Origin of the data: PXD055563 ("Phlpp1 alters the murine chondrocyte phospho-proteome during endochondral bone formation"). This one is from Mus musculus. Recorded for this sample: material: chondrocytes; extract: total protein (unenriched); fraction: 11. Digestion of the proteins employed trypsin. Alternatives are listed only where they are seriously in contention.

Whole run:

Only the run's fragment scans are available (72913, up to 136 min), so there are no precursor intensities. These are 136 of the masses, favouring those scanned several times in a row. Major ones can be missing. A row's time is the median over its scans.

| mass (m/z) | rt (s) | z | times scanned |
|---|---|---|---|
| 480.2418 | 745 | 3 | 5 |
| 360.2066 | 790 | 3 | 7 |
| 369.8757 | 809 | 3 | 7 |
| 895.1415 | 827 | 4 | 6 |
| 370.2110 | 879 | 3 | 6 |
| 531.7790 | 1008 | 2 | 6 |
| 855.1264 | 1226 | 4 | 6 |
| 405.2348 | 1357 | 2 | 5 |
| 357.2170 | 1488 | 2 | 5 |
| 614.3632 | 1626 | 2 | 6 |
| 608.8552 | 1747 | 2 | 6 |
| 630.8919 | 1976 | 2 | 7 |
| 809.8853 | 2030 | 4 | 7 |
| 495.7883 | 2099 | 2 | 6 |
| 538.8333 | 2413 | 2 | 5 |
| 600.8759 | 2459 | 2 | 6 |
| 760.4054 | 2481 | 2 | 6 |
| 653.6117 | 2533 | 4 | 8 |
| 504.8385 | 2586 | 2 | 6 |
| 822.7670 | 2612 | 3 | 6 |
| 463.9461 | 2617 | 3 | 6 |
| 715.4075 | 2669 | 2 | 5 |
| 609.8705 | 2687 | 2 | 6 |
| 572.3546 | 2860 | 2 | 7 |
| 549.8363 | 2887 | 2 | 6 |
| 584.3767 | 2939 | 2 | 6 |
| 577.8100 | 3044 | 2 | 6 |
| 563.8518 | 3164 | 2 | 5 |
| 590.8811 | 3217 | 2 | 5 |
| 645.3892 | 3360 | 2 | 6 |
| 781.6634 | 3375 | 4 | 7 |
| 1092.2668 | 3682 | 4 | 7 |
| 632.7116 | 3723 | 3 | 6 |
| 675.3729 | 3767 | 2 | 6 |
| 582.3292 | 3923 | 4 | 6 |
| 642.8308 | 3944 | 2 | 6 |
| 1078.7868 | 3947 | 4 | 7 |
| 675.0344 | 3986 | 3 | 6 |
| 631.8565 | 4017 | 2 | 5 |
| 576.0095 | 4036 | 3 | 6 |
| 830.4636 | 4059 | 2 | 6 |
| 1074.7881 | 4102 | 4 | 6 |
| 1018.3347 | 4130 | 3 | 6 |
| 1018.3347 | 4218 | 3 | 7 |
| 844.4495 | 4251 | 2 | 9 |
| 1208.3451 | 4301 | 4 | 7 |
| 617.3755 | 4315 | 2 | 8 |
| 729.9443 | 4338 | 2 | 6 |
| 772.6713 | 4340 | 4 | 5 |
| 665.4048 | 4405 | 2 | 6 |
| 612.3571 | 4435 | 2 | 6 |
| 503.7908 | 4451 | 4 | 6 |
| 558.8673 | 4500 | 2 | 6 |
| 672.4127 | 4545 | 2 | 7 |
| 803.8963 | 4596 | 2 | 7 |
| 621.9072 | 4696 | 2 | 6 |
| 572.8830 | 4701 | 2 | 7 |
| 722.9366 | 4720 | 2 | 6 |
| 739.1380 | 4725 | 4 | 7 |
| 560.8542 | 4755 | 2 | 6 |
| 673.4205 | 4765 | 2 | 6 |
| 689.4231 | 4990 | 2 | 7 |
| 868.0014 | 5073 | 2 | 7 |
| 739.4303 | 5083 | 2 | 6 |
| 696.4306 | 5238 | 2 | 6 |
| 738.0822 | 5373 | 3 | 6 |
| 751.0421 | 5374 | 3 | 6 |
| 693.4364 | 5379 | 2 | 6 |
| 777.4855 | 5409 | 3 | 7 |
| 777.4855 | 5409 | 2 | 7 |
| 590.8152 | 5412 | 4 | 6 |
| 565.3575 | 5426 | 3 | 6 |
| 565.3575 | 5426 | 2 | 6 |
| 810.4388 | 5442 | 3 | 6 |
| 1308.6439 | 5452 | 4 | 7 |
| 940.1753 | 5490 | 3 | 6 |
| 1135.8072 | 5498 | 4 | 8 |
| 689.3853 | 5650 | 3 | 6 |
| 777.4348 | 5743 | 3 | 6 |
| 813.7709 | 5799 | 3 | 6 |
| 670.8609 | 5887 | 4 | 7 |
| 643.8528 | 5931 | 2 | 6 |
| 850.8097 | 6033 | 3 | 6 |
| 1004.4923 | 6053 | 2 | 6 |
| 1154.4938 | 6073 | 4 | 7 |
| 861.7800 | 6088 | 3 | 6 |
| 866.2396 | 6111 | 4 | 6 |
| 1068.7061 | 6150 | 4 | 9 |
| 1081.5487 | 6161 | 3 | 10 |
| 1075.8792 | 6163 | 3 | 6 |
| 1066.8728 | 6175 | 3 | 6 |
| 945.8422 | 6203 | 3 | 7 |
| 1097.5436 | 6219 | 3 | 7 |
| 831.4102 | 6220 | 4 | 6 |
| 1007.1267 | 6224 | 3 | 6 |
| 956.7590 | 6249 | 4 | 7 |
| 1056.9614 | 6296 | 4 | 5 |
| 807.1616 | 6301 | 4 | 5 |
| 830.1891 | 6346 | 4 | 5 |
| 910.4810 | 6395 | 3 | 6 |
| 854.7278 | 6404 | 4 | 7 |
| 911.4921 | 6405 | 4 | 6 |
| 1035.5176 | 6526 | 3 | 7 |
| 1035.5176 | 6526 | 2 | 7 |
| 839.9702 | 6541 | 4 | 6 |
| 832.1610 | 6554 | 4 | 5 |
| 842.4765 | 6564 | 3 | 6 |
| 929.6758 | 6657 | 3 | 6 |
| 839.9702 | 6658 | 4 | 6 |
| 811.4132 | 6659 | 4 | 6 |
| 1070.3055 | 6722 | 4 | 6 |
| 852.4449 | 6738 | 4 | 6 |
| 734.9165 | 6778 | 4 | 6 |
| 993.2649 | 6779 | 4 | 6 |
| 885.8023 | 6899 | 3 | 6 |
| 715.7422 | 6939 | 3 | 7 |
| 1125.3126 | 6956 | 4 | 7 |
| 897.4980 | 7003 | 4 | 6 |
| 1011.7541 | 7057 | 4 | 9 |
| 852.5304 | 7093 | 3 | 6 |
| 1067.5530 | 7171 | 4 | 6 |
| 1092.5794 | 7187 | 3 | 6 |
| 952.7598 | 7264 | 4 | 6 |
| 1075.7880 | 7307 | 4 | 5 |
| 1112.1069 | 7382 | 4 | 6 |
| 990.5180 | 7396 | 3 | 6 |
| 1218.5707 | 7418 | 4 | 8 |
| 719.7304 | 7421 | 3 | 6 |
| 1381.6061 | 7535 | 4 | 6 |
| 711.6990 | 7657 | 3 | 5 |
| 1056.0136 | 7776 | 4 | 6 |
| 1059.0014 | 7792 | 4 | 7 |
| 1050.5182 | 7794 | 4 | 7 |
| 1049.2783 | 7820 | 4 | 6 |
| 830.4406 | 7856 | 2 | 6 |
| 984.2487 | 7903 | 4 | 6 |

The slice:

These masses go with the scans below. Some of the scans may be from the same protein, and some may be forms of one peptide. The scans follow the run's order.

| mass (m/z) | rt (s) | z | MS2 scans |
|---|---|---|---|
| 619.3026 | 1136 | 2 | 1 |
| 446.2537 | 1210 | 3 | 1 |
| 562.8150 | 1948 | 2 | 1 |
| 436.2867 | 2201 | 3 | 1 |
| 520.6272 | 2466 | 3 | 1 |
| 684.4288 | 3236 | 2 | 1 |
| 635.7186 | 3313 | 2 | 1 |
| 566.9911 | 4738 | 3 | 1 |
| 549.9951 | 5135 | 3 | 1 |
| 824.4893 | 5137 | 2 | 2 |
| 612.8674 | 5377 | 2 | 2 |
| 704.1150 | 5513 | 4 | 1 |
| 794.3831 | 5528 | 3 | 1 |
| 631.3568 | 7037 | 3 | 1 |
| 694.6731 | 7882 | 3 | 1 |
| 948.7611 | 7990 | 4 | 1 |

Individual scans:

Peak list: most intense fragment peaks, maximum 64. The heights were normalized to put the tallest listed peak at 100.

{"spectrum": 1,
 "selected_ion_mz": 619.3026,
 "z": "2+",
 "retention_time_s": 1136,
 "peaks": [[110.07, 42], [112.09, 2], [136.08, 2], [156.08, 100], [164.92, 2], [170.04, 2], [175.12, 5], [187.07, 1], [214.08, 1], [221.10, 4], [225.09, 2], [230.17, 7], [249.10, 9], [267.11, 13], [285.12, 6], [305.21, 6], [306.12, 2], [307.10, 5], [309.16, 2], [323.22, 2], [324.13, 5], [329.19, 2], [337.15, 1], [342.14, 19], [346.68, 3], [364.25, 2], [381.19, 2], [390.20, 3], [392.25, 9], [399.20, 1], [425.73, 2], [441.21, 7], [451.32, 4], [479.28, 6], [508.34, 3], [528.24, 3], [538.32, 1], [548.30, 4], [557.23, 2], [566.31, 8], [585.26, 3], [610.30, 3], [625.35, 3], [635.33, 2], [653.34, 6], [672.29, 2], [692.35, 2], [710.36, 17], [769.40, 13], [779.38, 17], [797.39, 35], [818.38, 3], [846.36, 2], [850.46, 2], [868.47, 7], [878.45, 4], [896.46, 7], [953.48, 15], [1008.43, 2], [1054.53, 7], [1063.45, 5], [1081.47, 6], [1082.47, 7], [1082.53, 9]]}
Fragment ions: y1 (156.08), y3 (342.14), b1 (392.25), b2 (479.28), b3 (566.31), y3-H2O (324.13), b3-H2O (548.30), a1 (364.25), a3 (538.32), p-H2O^2 (610.30), int. DA (187.07), Imm-H (110.07), Imm-R-NH3 (112.09), intact tag (305.21)
Peptide call: [TMTpro]-SSSRSSDAH, probability 85%
Protein: F-actin-uncapping protein LRRC16A (Carmil1, Q6EDY6)

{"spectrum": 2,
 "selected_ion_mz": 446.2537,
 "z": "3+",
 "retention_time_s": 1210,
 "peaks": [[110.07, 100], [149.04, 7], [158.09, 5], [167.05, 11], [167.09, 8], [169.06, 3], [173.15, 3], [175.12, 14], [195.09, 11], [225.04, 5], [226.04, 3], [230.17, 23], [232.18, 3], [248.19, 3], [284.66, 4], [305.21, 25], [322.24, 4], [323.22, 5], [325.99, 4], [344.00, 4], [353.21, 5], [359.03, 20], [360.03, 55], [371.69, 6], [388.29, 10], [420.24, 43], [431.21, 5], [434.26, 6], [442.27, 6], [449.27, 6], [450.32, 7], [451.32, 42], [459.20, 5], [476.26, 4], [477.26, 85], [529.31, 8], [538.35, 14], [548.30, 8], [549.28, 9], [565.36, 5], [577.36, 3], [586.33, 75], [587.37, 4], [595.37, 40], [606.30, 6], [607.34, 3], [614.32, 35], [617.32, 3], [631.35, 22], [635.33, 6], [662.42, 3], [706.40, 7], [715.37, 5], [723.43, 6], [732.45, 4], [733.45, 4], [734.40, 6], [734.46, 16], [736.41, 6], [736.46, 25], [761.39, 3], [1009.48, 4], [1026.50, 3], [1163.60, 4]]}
Fragment ions: y1 (451.32), y2 (538.35), y3 (595.37), y4 (723.43), b1 (420.24), b2 (477.26), b3 (614.32), b4^2 (371.69), y3-H2O (577.36), y4-NH3 (706.40), y4-H2O^2 (353.21), a2 (449.27), a3 (586.33), int. GH-CO (167.09), int. GH (195.09), Imm-H (110.07), intact tag (305.21)
Peptide call: [TMTpro]-DGHQGSK[TMTpro], probability 99%
Protein: F-actin-uncapping protein LRRC16A (Carmil1, Q6EDY6)

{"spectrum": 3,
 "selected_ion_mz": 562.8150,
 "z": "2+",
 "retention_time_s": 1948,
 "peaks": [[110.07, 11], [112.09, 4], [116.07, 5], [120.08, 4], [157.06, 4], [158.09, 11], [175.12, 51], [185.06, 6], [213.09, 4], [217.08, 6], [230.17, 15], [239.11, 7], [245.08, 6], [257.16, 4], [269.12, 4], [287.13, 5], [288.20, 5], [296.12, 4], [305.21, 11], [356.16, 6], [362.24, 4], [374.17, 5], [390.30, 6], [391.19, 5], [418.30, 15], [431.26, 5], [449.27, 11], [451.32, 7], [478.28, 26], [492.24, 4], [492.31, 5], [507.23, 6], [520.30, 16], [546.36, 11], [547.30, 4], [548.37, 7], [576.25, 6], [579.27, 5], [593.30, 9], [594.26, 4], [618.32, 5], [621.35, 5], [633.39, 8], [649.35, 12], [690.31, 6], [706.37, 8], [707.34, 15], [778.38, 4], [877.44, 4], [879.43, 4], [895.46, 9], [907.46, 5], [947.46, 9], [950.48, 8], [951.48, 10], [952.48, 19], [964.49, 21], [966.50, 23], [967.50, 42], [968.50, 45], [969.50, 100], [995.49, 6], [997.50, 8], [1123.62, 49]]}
Fragment ions: y1 (175.12), y3 (391.19), y4 (492.24), y5 (579.27), b1 (418.30), b2 (546.36), b3 (633.39), y1-NH3 (158.09), y2-NH3 (287.13), y3-NH3 (374.17), a1 (390.30), Imm-R-NH3 (112.09), intact tag (305.21)
Peptide call: [TMTpro]-LQSTSER, probability 99%
Protein: ATP-dependent zinc metalloprotease YME1L1 (Yme1l1, O88967)

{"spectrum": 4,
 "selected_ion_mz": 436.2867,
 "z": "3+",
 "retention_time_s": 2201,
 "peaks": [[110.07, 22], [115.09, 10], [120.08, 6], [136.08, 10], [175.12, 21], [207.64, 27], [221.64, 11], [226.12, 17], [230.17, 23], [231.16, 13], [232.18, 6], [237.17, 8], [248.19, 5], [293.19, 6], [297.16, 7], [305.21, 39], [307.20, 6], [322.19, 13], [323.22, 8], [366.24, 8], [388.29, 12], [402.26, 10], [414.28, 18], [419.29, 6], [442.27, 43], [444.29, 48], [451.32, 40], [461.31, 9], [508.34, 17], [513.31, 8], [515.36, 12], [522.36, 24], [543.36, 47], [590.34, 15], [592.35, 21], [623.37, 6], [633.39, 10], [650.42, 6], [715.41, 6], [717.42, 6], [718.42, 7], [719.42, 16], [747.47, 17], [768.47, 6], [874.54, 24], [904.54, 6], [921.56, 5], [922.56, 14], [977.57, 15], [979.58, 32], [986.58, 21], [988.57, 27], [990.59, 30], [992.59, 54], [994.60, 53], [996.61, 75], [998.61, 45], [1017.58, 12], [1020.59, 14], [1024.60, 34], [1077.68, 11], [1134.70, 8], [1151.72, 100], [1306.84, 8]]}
Fragment ions: y1 (451.32), y2 (508.34), b1 (461.31), b1^2 (231.16), p (1306.84), intact tag (305.21)
Peptide call: [TMTpro]-RLPAGGK[TMTpro], probability 75%
Protein: Isoform 2 of Synaptotagmin-7 (Syt7, Q9R0N7-2) (or a close relative), if the peptide is right

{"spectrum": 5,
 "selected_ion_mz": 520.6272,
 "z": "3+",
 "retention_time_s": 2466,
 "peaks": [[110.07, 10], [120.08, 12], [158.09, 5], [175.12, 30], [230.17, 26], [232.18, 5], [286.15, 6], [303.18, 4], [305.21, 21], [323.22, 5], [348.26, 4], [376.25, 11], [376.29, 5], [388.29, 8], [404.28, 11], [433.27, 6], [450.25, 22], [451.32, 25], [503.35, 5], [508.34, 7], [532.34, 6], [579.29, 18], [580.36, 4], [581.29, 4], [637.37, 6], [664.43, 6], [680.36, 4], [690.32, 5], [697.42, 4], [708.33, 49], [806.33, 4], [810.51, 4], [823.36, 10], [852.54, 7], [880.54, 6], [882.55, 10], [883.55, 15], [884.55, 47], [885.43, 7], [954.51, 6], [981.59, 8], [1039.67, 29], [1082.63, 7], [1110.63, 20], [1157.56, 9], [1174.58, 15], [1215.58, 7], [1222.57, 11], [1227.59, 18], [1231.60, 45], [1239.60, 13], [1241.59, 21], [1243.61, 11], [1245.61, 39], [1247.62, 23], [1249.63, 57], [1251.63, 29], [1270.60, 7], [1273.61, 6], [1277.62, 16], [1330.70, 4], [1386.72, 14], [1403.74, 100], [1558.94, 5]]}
Fragment ions: y1 (175.12), y2 (303.18), y3 (450.25), y4 (579.29), y5 (708.33), y6 (823.36), b2 (852.54), b3 (981.59), b4 (1110.63), y1-NH3 (158.09), y2-NH3 (286.15), y5-H2O (690.32), y6-NH3 (806.33), a4 (1082.63), Imm-F (120.08), intact tag (305.21)
Peptide call: [TMTpro]-K[TMTpro]DEEFQR, probability 99%
Protein: Putative divalent cation/proton antiporter TMEM165 (Tmem165, P52875)

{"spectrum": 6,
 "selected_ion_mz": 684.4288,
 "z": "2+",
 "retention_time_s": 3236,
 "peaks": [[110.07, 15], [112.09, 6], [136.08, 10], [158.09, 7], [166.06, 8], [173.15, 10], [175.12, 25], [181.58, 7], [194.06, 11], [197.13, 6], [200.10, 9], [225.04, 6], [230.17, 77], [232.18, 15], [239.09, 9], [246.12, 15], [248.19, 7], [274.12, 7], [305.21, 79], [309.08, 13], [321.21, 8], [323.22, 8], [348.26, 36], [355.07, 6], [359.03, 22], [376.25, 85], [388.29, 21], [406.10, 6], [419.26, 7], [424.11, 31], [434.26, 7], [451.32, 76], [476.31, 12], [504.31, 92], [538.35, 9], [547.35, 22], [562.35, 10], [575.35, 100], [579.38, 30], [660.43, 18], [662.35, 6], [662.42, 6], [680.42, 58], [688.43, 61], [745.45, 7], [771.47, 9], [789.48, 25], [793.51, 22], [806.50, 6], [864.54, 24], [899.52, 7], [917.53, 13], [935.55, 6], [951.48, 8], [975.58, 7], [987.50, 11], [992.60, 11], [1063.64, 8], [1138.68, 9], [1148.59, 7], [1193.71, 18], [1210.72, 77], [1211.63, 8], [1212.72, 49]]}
Fragment ions: y1 (451.32), y2 (579.38), y3 (680.42), y4 (793.51), y5 (864.54), y6 (992.60), b1 (376.25), b2 (504.31), b3 (575.35), b4 (688.43), b5 (789.48), b6 (917.53), y2-NH3 (562.35), y3-H2O (662.42), y6-NH3 (975.58), b5-H2O (771.47), b6-H2O (899.52), a1 (348.26), a2 (476.31), a3 (547.35), a4 (660.43), int. QA (200.10), intact tag (305.21)
Peptide call: [TMTpro]-AQALTQK[TMTpro], probability 99%
Protein: ATP-dependent zinc metalloprotease YME1L1 (Yme1l1, O88967)

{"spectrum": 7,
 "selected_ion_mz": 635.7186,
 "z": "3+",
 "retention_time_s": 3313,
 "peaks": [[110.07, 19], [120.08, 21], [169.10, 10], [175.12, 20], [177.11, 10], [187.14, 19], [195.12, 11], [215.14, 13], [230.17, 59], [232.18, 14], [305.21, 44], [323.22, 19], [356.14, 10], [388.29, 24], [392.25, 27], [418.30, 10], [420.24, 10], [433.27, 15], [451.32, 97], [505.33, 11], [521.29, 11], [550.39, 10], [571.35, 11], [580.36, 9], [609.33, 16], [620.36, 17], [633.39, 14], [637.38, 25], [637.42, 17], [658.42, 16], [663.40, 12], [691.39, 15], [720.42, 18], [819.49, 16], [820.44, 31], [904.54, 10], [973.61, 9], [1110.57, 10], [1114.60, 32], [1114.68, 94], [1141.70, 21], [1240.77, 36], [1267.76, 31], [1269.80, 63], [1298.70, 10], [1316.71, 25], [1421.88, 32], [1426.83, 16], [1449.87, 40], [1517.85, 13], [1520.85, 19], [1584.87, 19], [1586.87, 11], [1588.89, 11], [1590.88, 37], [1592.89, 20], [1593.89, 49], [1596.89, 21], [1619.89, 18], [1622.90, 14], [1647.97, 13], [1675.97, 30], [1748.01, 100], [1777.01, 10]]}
Fragment ions: y1 (451.32), y2 (580.36), y3 (637.38), y6 (904.54), b1 (418.30), b11^2 (663.40), y3-NH3 (620.36), b3-NH3 (658.42), intact tag (305.21)
Peptide call: [TMTpro]-LTRPAASPAVGEK[TMTpro], probability 90%
Protein: CLK4-associating serine/arginine rich protein (Clasrp, Q8CFC7)

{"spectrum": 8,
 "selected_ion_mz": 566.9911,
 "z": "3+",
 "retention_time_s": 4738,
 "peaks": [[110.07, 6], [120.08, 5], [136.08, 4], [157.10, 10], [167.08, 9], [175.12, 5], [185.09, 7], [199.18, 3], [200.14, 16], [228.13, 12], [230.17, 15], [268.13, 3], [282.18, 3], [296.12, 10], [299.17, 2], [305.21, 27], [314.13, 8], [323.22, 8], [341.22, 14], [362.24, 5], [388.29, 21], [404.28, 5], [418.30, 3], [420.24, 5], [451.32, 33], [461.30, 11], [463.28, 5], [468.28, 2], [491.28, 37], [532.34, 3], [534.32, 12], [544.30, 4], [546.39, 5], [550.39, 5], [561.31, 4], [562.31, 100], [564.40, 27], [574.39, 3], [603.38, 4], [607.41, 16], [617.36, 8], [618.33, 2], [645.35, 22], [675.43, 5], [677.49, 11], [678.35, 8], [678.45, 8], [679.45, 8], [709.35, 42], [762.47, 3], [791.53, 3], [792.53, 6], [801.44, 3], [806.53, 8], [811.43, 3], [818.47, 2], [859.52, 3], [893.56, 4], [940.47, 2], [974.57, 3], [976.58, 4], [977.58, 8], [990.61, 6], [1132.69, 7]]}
Fragment ions: y2 (564.40), y3 (677.49), y4 (806.53), y5 (893.56), y6 (990.61), b1 (362.24), b2 (491.28), b3 (562.31), b4 (709.35), y2-H2O (546.39), b3-H2O (544.30), b4-CH4SO (645.35), a2 (463.28), a3 (534.32), p-NH3^3 (561.31), int. PS-CO (157.10), int. PS-H2O (167.08), int. PS (185.09), int. PSE-H2O (296.12), int. PSE (314.13), int. ELK[TMTpro] (675.43), int. SELK[TMTpro] (762.47), int. PSELK[TMTpro] (859.52), intact tag (305.21)
Peptide call: [TMTpro]-GEAM[Oxidation]PSELK[TMTpro]L, probability 99%
Protein: Glyoxylate reductase/hydroxypyruvate reductase (Grhpr, Q91Z53)

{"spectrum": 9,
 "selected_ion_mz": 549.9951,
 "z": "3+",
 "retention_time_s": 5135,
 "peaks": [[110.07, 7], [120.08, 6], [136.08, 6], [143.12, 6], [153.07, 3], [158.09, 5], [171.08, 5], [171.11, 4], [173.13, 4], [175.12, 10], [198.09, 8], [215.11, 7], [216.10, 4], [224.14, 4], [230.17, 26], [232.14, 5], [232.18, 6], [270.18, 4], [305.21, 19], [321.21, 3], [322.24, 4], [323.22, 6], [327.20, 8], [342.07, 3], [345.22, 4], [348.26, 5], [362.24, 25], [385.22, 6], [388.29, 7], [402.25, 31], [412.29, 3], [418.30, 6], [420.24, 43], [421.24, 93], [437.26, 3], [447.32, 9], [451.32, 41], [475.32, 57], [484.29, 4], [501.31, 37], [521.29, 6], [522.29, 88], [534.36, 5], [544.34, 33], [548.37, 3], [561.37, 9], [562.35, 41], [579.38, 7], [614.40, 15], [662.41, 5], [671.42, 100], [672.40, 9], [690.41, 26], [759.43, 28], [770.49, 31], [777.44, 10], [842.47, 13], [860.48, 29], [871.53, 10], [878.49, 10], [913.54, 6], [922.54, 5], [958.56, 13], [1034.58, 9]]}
Fragment ions: y1 (175.12), y2 (232.14), y3 (345.22), y4 (402.25), y5 (501.31), y6 (614.40), y7 (671.42), y8 (770.49), y9 (871.53), y10 (958.56), b1 (362.24), b2 (475.32), b3 (562.35), b4 (690.41), b5 (777.44), b6 (878.49), b8 (1034.58), y1-NH3 (158.09), y2-NH3 (215.11), y4-NH3 (385.22), y5-NH3 (484.29), b3-H2O (544.34), b4-H2O (672.40), b5-H2O (759.43), b6-H2O (860.48), a2 (447.32), a3 (534.36), a4 (662.41), int. GI-CO (143.12), int. GI (171.11), int. SQ-H2O (198.09), int. SQ (216.10), int. VGI (270.18), int. GIVG (327.20), intact tag (305.21)
Peptide call: [TMTpro]-GLSQSTVGIVGLGR, probability 99%
Protein: Glyoxylate reductase/hydroxypyruvate reductase (Grhpr, Q91Z53)

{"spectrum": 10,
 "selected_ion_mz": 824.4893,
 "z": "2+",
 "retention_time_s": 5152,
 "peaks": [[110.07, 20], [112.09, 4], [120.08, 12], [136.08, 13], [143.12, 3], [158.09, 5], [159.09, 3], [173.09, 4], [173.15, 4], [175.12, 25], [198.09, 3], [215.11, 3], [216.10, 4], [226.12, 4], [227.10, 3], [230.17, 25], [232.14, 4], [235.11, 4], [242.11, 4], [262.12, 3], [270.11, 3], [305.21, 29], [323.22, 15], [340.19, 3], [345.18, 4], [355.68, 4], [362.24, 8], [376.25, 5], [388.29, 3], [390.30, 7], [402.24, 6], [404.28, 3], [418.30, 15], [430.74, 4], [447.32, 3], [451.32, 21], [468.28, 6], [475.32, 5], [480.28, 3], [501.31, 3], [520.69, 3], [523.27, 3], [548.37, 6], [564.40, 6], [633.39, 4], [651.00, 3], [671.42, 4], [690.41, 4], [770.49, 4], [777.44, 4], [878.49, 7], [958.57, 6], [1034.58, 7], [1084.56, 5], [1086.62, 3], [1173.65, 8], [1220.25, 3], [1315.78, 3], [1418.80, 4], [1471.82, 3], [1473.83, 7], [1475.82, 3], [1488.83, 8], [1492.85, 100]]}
Same neutral mass as scan 9, in a different charge state and at about the same time. Shared peaks include that scan's b8, y1, y2, y4, y5, y7, y8 and y10.
Fragment ions: y1 (175.12), y2 (232.14), y4 (402.24), y5 (501.31), y7 (671.42), y8 (770.49), y10 (958.57), y11 (1086.62), y12 (1173.65), b1 (362.24), b2 (475.32), b4 (690.41), b5 (777.44), b6 (878.49), b8 (1034.58), y1-NH3 (158.09), y2-NH3 (215.11), a2 (447.32), int. STVG (345.18), Imm-R-NH3 (112.09), intact tag (305.21)
Peptide call: [TMTpro]-GLSQSTVGIVGLGR, probability 99%
Protein: Glyoxylate reductase/hydroxypyruvate reductase (Grhpr, Q91Z53)

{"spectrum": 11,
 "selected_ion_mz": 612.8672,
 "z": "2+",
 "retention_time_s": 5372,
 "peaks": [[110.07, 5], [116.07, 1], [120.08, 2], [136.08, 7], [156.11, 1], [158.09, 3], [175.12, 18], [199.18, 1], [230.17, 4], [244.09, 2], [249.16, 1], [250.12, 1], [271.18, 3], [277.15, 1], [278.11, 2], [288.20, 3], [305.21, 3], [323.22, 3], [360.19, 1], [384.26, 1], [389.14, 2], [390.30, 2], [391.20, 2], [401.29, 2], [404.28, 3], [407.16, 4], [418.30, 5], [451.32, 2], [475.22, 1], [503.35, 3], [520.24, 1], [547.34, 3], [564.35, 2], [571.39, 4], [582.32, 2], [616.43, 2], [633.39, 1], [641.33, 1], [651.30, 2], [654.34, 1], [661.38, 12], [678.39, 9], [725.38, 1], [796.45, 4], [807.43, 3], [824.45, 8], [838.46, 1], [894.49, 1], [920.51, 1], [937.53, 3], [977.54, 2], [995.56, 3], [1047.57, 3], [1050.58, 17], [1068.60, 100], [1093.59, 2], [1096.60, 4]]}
Fragment ions: y1 (175.12), y2 (288.20), y3 (401.29), y4 (564.35), y5 (678.39), y6 (807.43), b1 (418.30), b2 (547.34), b3 (661.38), b4 (824.45), b5 (937.53), y1-NH3 (158.09), y2-NH3 (271.18), y3-NH3 (384.26), a1 (390.30), a3 (633.39), a4 (796.45), int. ENY-H2O (389.14), int. NYL (391.20), int. ENY (407.16), int. ENYL (520.24), Imm-Y (136.08), intact tag (305.21)
Peptide call: [TMTpro]-IENYLLR, probability 99%
Protein: F-actin-uncapping protein LRRC16A (Carmil1, Q6EDY6)

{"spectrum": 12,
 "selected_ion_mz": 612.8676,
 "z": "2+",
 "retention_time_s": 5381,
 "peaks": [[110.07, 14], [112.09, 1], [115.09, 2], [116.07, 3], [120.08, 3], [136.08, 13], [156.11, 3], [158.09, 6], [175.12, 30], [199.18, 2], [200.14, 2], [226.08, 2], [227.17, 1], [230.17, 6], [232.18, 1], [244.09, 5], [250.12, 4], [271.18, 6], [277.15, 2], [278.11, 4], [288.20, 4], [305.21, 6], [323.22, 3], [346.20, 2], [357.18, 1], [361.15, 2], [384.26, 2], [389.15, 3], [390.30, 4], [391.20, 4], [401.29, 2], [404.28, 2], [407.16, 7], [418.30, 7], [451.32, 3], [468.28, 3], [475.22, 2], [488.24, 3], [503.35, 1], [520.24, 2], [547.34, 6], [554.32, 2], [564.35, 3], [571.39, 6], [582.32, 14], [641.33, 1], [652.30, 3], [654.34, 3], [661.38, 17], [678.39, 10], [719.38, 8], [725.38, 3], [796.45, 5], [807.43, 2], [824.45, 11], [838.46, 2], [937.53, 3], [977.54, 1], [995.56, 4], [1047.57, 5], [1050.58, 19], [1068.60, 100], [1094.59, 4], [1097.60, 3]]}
The same precursor as scan 11 and at about the same time. Shared peaks include scan 11's b4, b5, y1, y2, y3, y4, y5 and y6.
Fragment ions: y1 (175.12), y2 (288.20), y3 (401.29), y4 (564.35), y5 (678.39), y6 (807.43), b1 (418.30), b2 (547.34), b3 (661.38), b4 (824.45), b5 (937.53), y1-NH3 (158.09), y2-NH3 (271.18), y3-NH3 (384.26), a1 (390.30), a4 (796.45), int. ENY-H2O (389.15), int. NYL (391.20), int. ENY (407.16), int. ENYL (520.24), Imm-R-NH3 (112.09), Imm-Y (136.08), intact tag (305.21)
Peptide call: [TMTpro]-IENYLLR, probability 99%
Protein: F-actin-uncapping protein LRRC16A (Carmil1, Q6EDY6)

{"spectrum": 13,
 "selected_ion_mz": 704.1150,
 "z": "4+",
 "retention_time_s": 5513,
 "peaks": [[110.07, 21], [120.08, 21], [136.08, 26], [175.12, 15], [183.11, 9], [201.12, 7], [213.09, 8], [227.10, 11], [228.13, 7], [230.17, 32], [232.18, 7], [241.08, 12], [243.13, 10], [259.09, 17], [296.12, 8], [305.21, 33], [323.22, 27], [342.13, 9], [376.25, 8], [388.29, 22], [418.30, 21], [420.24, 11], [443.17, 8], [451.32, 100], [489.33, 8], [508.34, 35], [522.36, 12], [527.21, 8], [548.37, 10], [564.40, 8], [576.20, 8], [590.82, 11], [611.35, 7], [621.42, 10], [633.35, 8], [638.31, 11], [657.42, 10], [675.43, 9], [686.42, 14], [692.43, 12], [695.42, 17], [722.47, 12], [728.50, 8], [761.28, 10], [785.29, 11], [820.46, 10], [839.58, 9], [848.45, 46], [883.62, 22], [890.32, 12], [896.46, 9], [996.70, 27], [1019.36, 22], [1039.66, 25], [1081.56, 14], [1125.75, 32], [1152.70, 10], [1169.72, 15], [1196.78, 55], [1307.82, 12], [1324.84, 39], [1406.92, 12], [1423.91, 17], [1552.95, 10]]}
Fragment ions: y1 (451.32), y2 (883.62), y3 (996.70), y4 (1125.75), y5 (1196.78), y6 (1324.84), y7 (1423.91), y8 (1552.95), b5 (576.20), b7 (761.28), b8 (890.32), b9 (1019.36), y6-NH3 (1307.82), int. PDE (342.13), int. PDEGQ (527.21), int. ELK[TMTpro]-H2O (657.42), int. ELK[TMTpro] (675.43), intact tag (305.21)
Peptide call: M[Oxidation]SPDEGQEELEEVQAELK[TMTpro]K[TMTpro], probability 85% / MSP[Oxidation]DEGQEELEEVQAELK[TMTpro]K[TMTpro], probability 10%
The peaks do not settle the modification site.
Protein: Putative divalent cation/proton antiporter TMEM165 (Tmem165, P52875)

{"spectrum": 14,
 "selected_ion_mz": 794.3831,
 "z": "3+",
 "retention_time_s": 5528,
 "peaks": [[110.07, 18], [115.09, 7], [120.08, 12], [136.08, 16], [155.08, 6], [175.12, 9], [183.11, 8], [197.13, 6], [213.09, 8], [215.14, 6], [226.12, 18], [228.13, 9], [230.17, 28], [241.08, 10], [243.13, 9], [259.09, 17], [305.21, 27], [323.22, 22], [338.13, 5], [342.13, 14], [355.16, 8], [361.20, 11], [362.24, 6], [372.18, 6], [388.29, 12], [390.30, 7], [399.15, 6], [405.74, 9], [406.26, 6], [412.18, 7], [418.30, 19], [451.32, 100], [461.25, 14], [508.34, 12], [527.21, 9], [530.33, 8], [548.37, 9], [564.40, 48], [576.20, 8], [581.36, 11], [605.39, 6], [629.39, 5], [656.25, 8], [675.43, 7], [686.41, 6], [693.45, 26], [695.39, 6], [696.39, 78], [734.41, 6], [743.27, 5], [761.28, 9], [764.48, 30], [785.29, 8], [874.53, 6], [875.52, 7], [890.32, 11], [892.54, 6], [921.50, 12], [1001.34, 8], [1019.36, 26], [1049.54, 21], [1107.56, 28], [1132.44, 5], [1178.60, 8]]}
Compared with scan 13, the neutral mass is about 432.30 Da lighter. Shared peaks include that scan's b5, b7, b8, b9 and y1. Shifted by that mass: scan 13's y3 to 564.40 (y2 here), y4 to 693.45 (y3 here), y5 to 764.48 (y4 here), y6 to 892.54 (y5 here).
Fragment ions: y1 (451.32), y2 (564.40), y3 (693.45), y4 (764.48), y5 (892.54), b5 (576.20), b7 (761.28), b8 (890.32), b9 (1019.36), b10 (1132.44), y3-H2O (675.43), y5-H2O (874.53), y5-NH3 (875.52), b7-H2O (743.27), b9-H2O (1001.34), int. PDE (342.13), int. EEL (372.18), int. PDEG (399.15), int. PDEGQ (527.21), int. PDEGQE (656.25), intact tag (305.21)
Peptide call: M[Oxidation]SPDEGQEELEEVQAELK[TMTpro], probability 75% / MSP[Oxidation]DEGQEELEEVQAELK[TMTpro], probability 25%
The peaks do not settle the modification site.
Protein: Putative divalent cation/proton antiporter TMEM165 (Tmem165, P52875)

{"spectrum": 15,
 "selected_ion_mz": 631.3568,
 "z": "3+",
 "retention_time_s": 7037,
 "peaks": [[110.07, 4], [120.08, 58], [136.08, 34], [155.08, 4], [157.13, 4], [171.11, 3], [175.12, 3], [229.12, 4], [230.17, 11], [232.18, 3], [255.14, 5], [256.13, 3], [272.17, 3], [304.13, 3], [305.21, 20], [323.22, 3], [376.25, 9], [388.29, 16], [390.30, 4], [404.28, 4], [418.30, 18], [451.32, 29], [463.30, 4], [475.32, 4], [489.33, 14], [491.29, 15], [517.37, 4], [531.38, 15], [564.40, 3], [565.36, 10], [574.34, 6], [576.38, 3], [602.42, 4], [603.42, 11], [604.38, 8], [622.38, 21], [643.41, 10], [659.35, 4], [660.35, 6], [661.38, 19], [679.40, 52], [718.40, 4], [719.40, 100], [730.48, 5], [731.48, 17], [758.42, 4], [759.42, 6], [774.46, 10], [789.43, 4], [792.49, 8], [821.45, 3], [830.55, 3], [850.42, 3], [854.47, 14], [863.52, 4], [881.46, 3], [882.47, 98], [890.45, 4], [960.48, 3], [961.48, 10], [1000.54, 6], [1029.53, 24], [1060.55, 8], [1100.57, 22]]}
Fragment ions: y1 (451.32), y2 (565.36), y3 (622.38), y4 (679.40), y5 (792.49), y6 (863.52), b1 (491.29), b2 (604.38), b3 (719.40), b4 (882.47), b5 (1029.53), b6 (1100.57), a1 (463.30), a2 (576.38), a4 (854.47), int. LG (171.11), int. LD (229.12), Imm-F (120.08), Imm-Y (136.08), intact tag (305.21)
Peptide call: [TMTpro]-WLDYFALGGNK[TMTpro], probability 99%
Protein: Borealin (Cdca8, Q8BHX3)

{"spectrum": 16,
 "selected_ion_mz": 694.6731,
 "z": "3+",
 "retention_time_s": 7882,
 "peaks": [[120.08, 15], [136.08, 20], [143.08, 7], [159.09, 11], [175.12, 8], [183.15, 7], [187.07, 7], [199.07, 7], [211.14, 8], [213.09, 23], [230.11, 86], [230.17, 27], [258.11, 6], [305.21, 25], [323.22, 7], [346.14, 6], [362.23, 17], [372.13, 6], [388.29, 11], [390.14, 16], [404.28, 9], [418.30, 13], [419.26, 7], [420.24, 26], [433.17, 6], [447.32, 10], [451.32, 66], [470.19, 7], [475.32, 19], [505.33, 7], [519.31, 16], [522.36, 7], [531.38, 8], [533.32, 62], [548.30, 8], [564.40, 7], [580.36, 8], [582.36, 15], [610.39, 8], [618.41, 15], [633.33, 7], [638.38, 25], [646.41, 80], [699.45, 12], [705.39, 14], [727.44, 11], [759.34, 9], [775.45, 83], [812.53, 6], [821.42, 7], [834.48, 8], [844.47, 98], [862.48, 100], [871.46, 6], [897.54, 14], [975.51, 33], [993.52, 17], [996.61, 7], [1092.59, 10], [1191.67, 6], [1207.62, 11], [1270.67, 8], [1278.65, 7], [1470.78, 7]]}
Fragment ions: y2 (230.11), y3 (390.14), b1 (420.24), b2 (533.32), b3 (646.41), b4 (775.45), b5 (862.48), b6 (993.52), b7 (1092.59), b8 (1207.62), b9 (1278.65), y2-NH3 (213.09), y3-H2O (372.13), b5-H2O (844.47), b6-H2O (975.51), a2 (505.33), a3 (618.41), a5 (834.48), int. AA (143.08), int. DA (187.07), int. DAA (258.11), int. MVD (346.14), int. SMVD (433.17), intact tag (305.21)
Peptide call: [TMTpro]-DLLESMVDAAETLC[Carbamidomethyl]PN, probability 99%
Protein: F-actin-uncapping protein LRRC16A (Carmil1, Q6EDY6)

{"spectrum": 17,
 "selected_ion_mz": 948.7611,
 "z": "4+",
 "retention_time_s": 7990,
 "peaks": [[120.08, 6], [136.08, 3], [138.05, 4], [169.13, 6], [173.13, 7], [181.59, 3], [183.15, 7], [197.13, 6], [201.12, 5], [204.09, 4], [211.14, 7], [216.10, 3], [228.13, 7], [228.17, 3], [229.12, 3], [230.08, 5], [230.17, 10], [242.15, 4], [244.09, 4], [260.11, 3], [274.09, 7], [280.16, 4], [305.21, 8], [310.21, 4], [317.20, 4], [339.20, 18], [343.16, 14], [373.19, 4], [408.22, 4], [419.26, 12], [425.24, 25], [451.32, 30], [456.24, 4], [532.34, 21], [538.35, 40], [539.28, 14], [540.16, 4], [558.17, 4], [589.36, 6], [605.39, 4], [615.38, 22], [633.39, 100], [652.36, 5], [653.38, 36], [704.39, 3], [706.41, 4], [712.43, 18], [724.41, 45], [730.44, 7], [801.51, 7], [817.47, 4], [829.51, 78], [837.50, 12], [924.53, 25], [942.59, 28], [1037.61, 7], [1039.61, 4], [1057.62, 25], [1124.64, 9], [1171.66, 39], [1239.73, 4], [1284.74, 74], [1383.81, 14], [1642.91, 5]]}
Fragment ions: y1 (451.32), y2 (538.35), y3 (653.38), y4 (724.41), y5 (837.50), y6 (924.53), y7 (1037.61), y8 (1124.64), b1 (419.26), b2 (532.34), b3 (633.39), b4 (730.44), b5 (829.51), b6 (942.59), b7 (1057.62), b8 (1171.66), b9 (1284.74), b10 (1383.81), b12 (1642.91), y4-H2O (706.41), b3-H2O (615.38), b4-H2O (712.43), b7-H2O (1039.61), a3 (605.39), a5 (801.51), int. PV-CO (169.13), int. SL-CO (173.13), int. PL-CO (183.15), int. PV (197.13), int. SL (201.12), int. PL (211.14), int. QS (216.10), int. NL (228.13), int. LD (229.12), int. DN (230.08), int. IQ (242.15), int. QD (244.09), int. QM (260.11), int. PVL (310.21), int. PLQ (339.20), int. LDN (343.16), int. QMI (373.19), int. PVLD (425.24), int. LDNL (456.24), int. PVLDN (539.28), int. PVLDNL (652.36), intact tag (305.21)
Peptide call: [TMTpro]-NLTPVLDNLVQMIQDEDSPLQSLSLADSK[TMTpro], probability 99%
Protein: F-actin-uncapping protein LRRC16A (Carmil1, Q6EDY6)

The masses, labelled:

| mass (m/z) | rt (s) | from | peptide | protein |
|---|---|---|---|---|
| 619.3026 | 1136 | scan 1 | [TMTpro]-SSSRSSDAH | Carmil1 |
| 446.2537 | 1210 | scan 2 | [TMTpro]-DGHQGSK[TMTpro] | Carmil1 |
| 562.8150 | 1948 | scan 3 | [TMTpro]-LQSTSER | Yme1l1 |
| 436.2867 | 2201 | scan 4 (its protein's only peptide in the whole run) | [TMTpro]-RLPAGGK[TMTpro] (uncertain) | Syt7 (or a close relative), if the peptide is right (rests on one peptide) |
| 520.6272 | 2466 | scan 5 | [TMTpro]-K[TMTpro]DEEFQR | Tmem165 |
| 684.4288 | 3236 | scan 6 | [TMTpro]-AQALTQK[TMTpro] | Yme1l1 |
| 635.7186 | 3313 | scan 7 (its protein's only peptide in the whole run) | [TMTpro]-LTRPAASPAVGEK[TMTpro] | Clasrp (rests on one peptide) |
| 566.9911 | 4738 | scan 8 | [TMTpro]-GEAM[Oxidation]PSELK[TMTpro]L | Grhpr |
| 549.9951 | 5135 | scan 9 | [TMTpro]-GLSQSTVGIVGLGR | Grhpr |
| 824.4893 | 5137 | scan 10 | [TMTpro]-GLSQSTVGIVGLGR | Grhpr |
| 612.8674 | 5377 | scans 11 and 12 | [TMTpro]-IENYLLR | Carmil1 |
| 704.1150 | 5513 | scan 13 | M[Oxidation]SPDEGQEELEEVQAELK[TMTpro]K[TMTpro] (site uncertain) | Tmem165 |
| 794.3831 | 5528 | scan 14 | M[Oxidation]SPDEGQEELEEVQAELK[TMTpro] (site uncertain) | Tmem165 |
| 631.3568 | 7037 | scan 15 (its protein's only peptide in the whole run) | [TMTpro]-WLDYFALGGNK[TMTpro] | Cdca8 (rests on one peptide) |
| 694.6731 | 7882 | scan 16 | [TMTpro]-DLLESMVDAAETLC[Carbamidomethyl]PN | Carmil1 |
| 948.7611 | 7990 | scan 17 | [TMTpro]-NLTPVLDNLVQMIQDEDSPLQSLSLADSK[TMTpro] | Carmil1 |

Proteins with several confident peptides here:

- Scans 1, 2, 11, 12, 16 and 17: 5 peptides of F-actin-uncapping protein LRRC16A (Carmil1, Q6EDY6). These scans cover residues 531-559, 661-667, 781-796, 1046-1054 and 1353-1359 of its 1374 residues.
- Scans 3 and 6: 2 peptides of ATP-dependent zinc metalloprotease YME1L1 (Yme1l1, O88967). These scans cover residues 160-166 and 221-227 of its 715 residues.
- Scans 5, 13 and 14: 3 peptides of Putative divalent cation/proton antiporter TMEM165 (Tmem165, P52875). These scans cover residues 181-206 of its 323 residues.
- Scans 8, 9 and 10: 2 peptides of Glyoxylate reductase/hydroxypyruvate reductase (Grhpr, Q91Z53). These scans cover residues 150-163 and 319-328 of its 328 residues.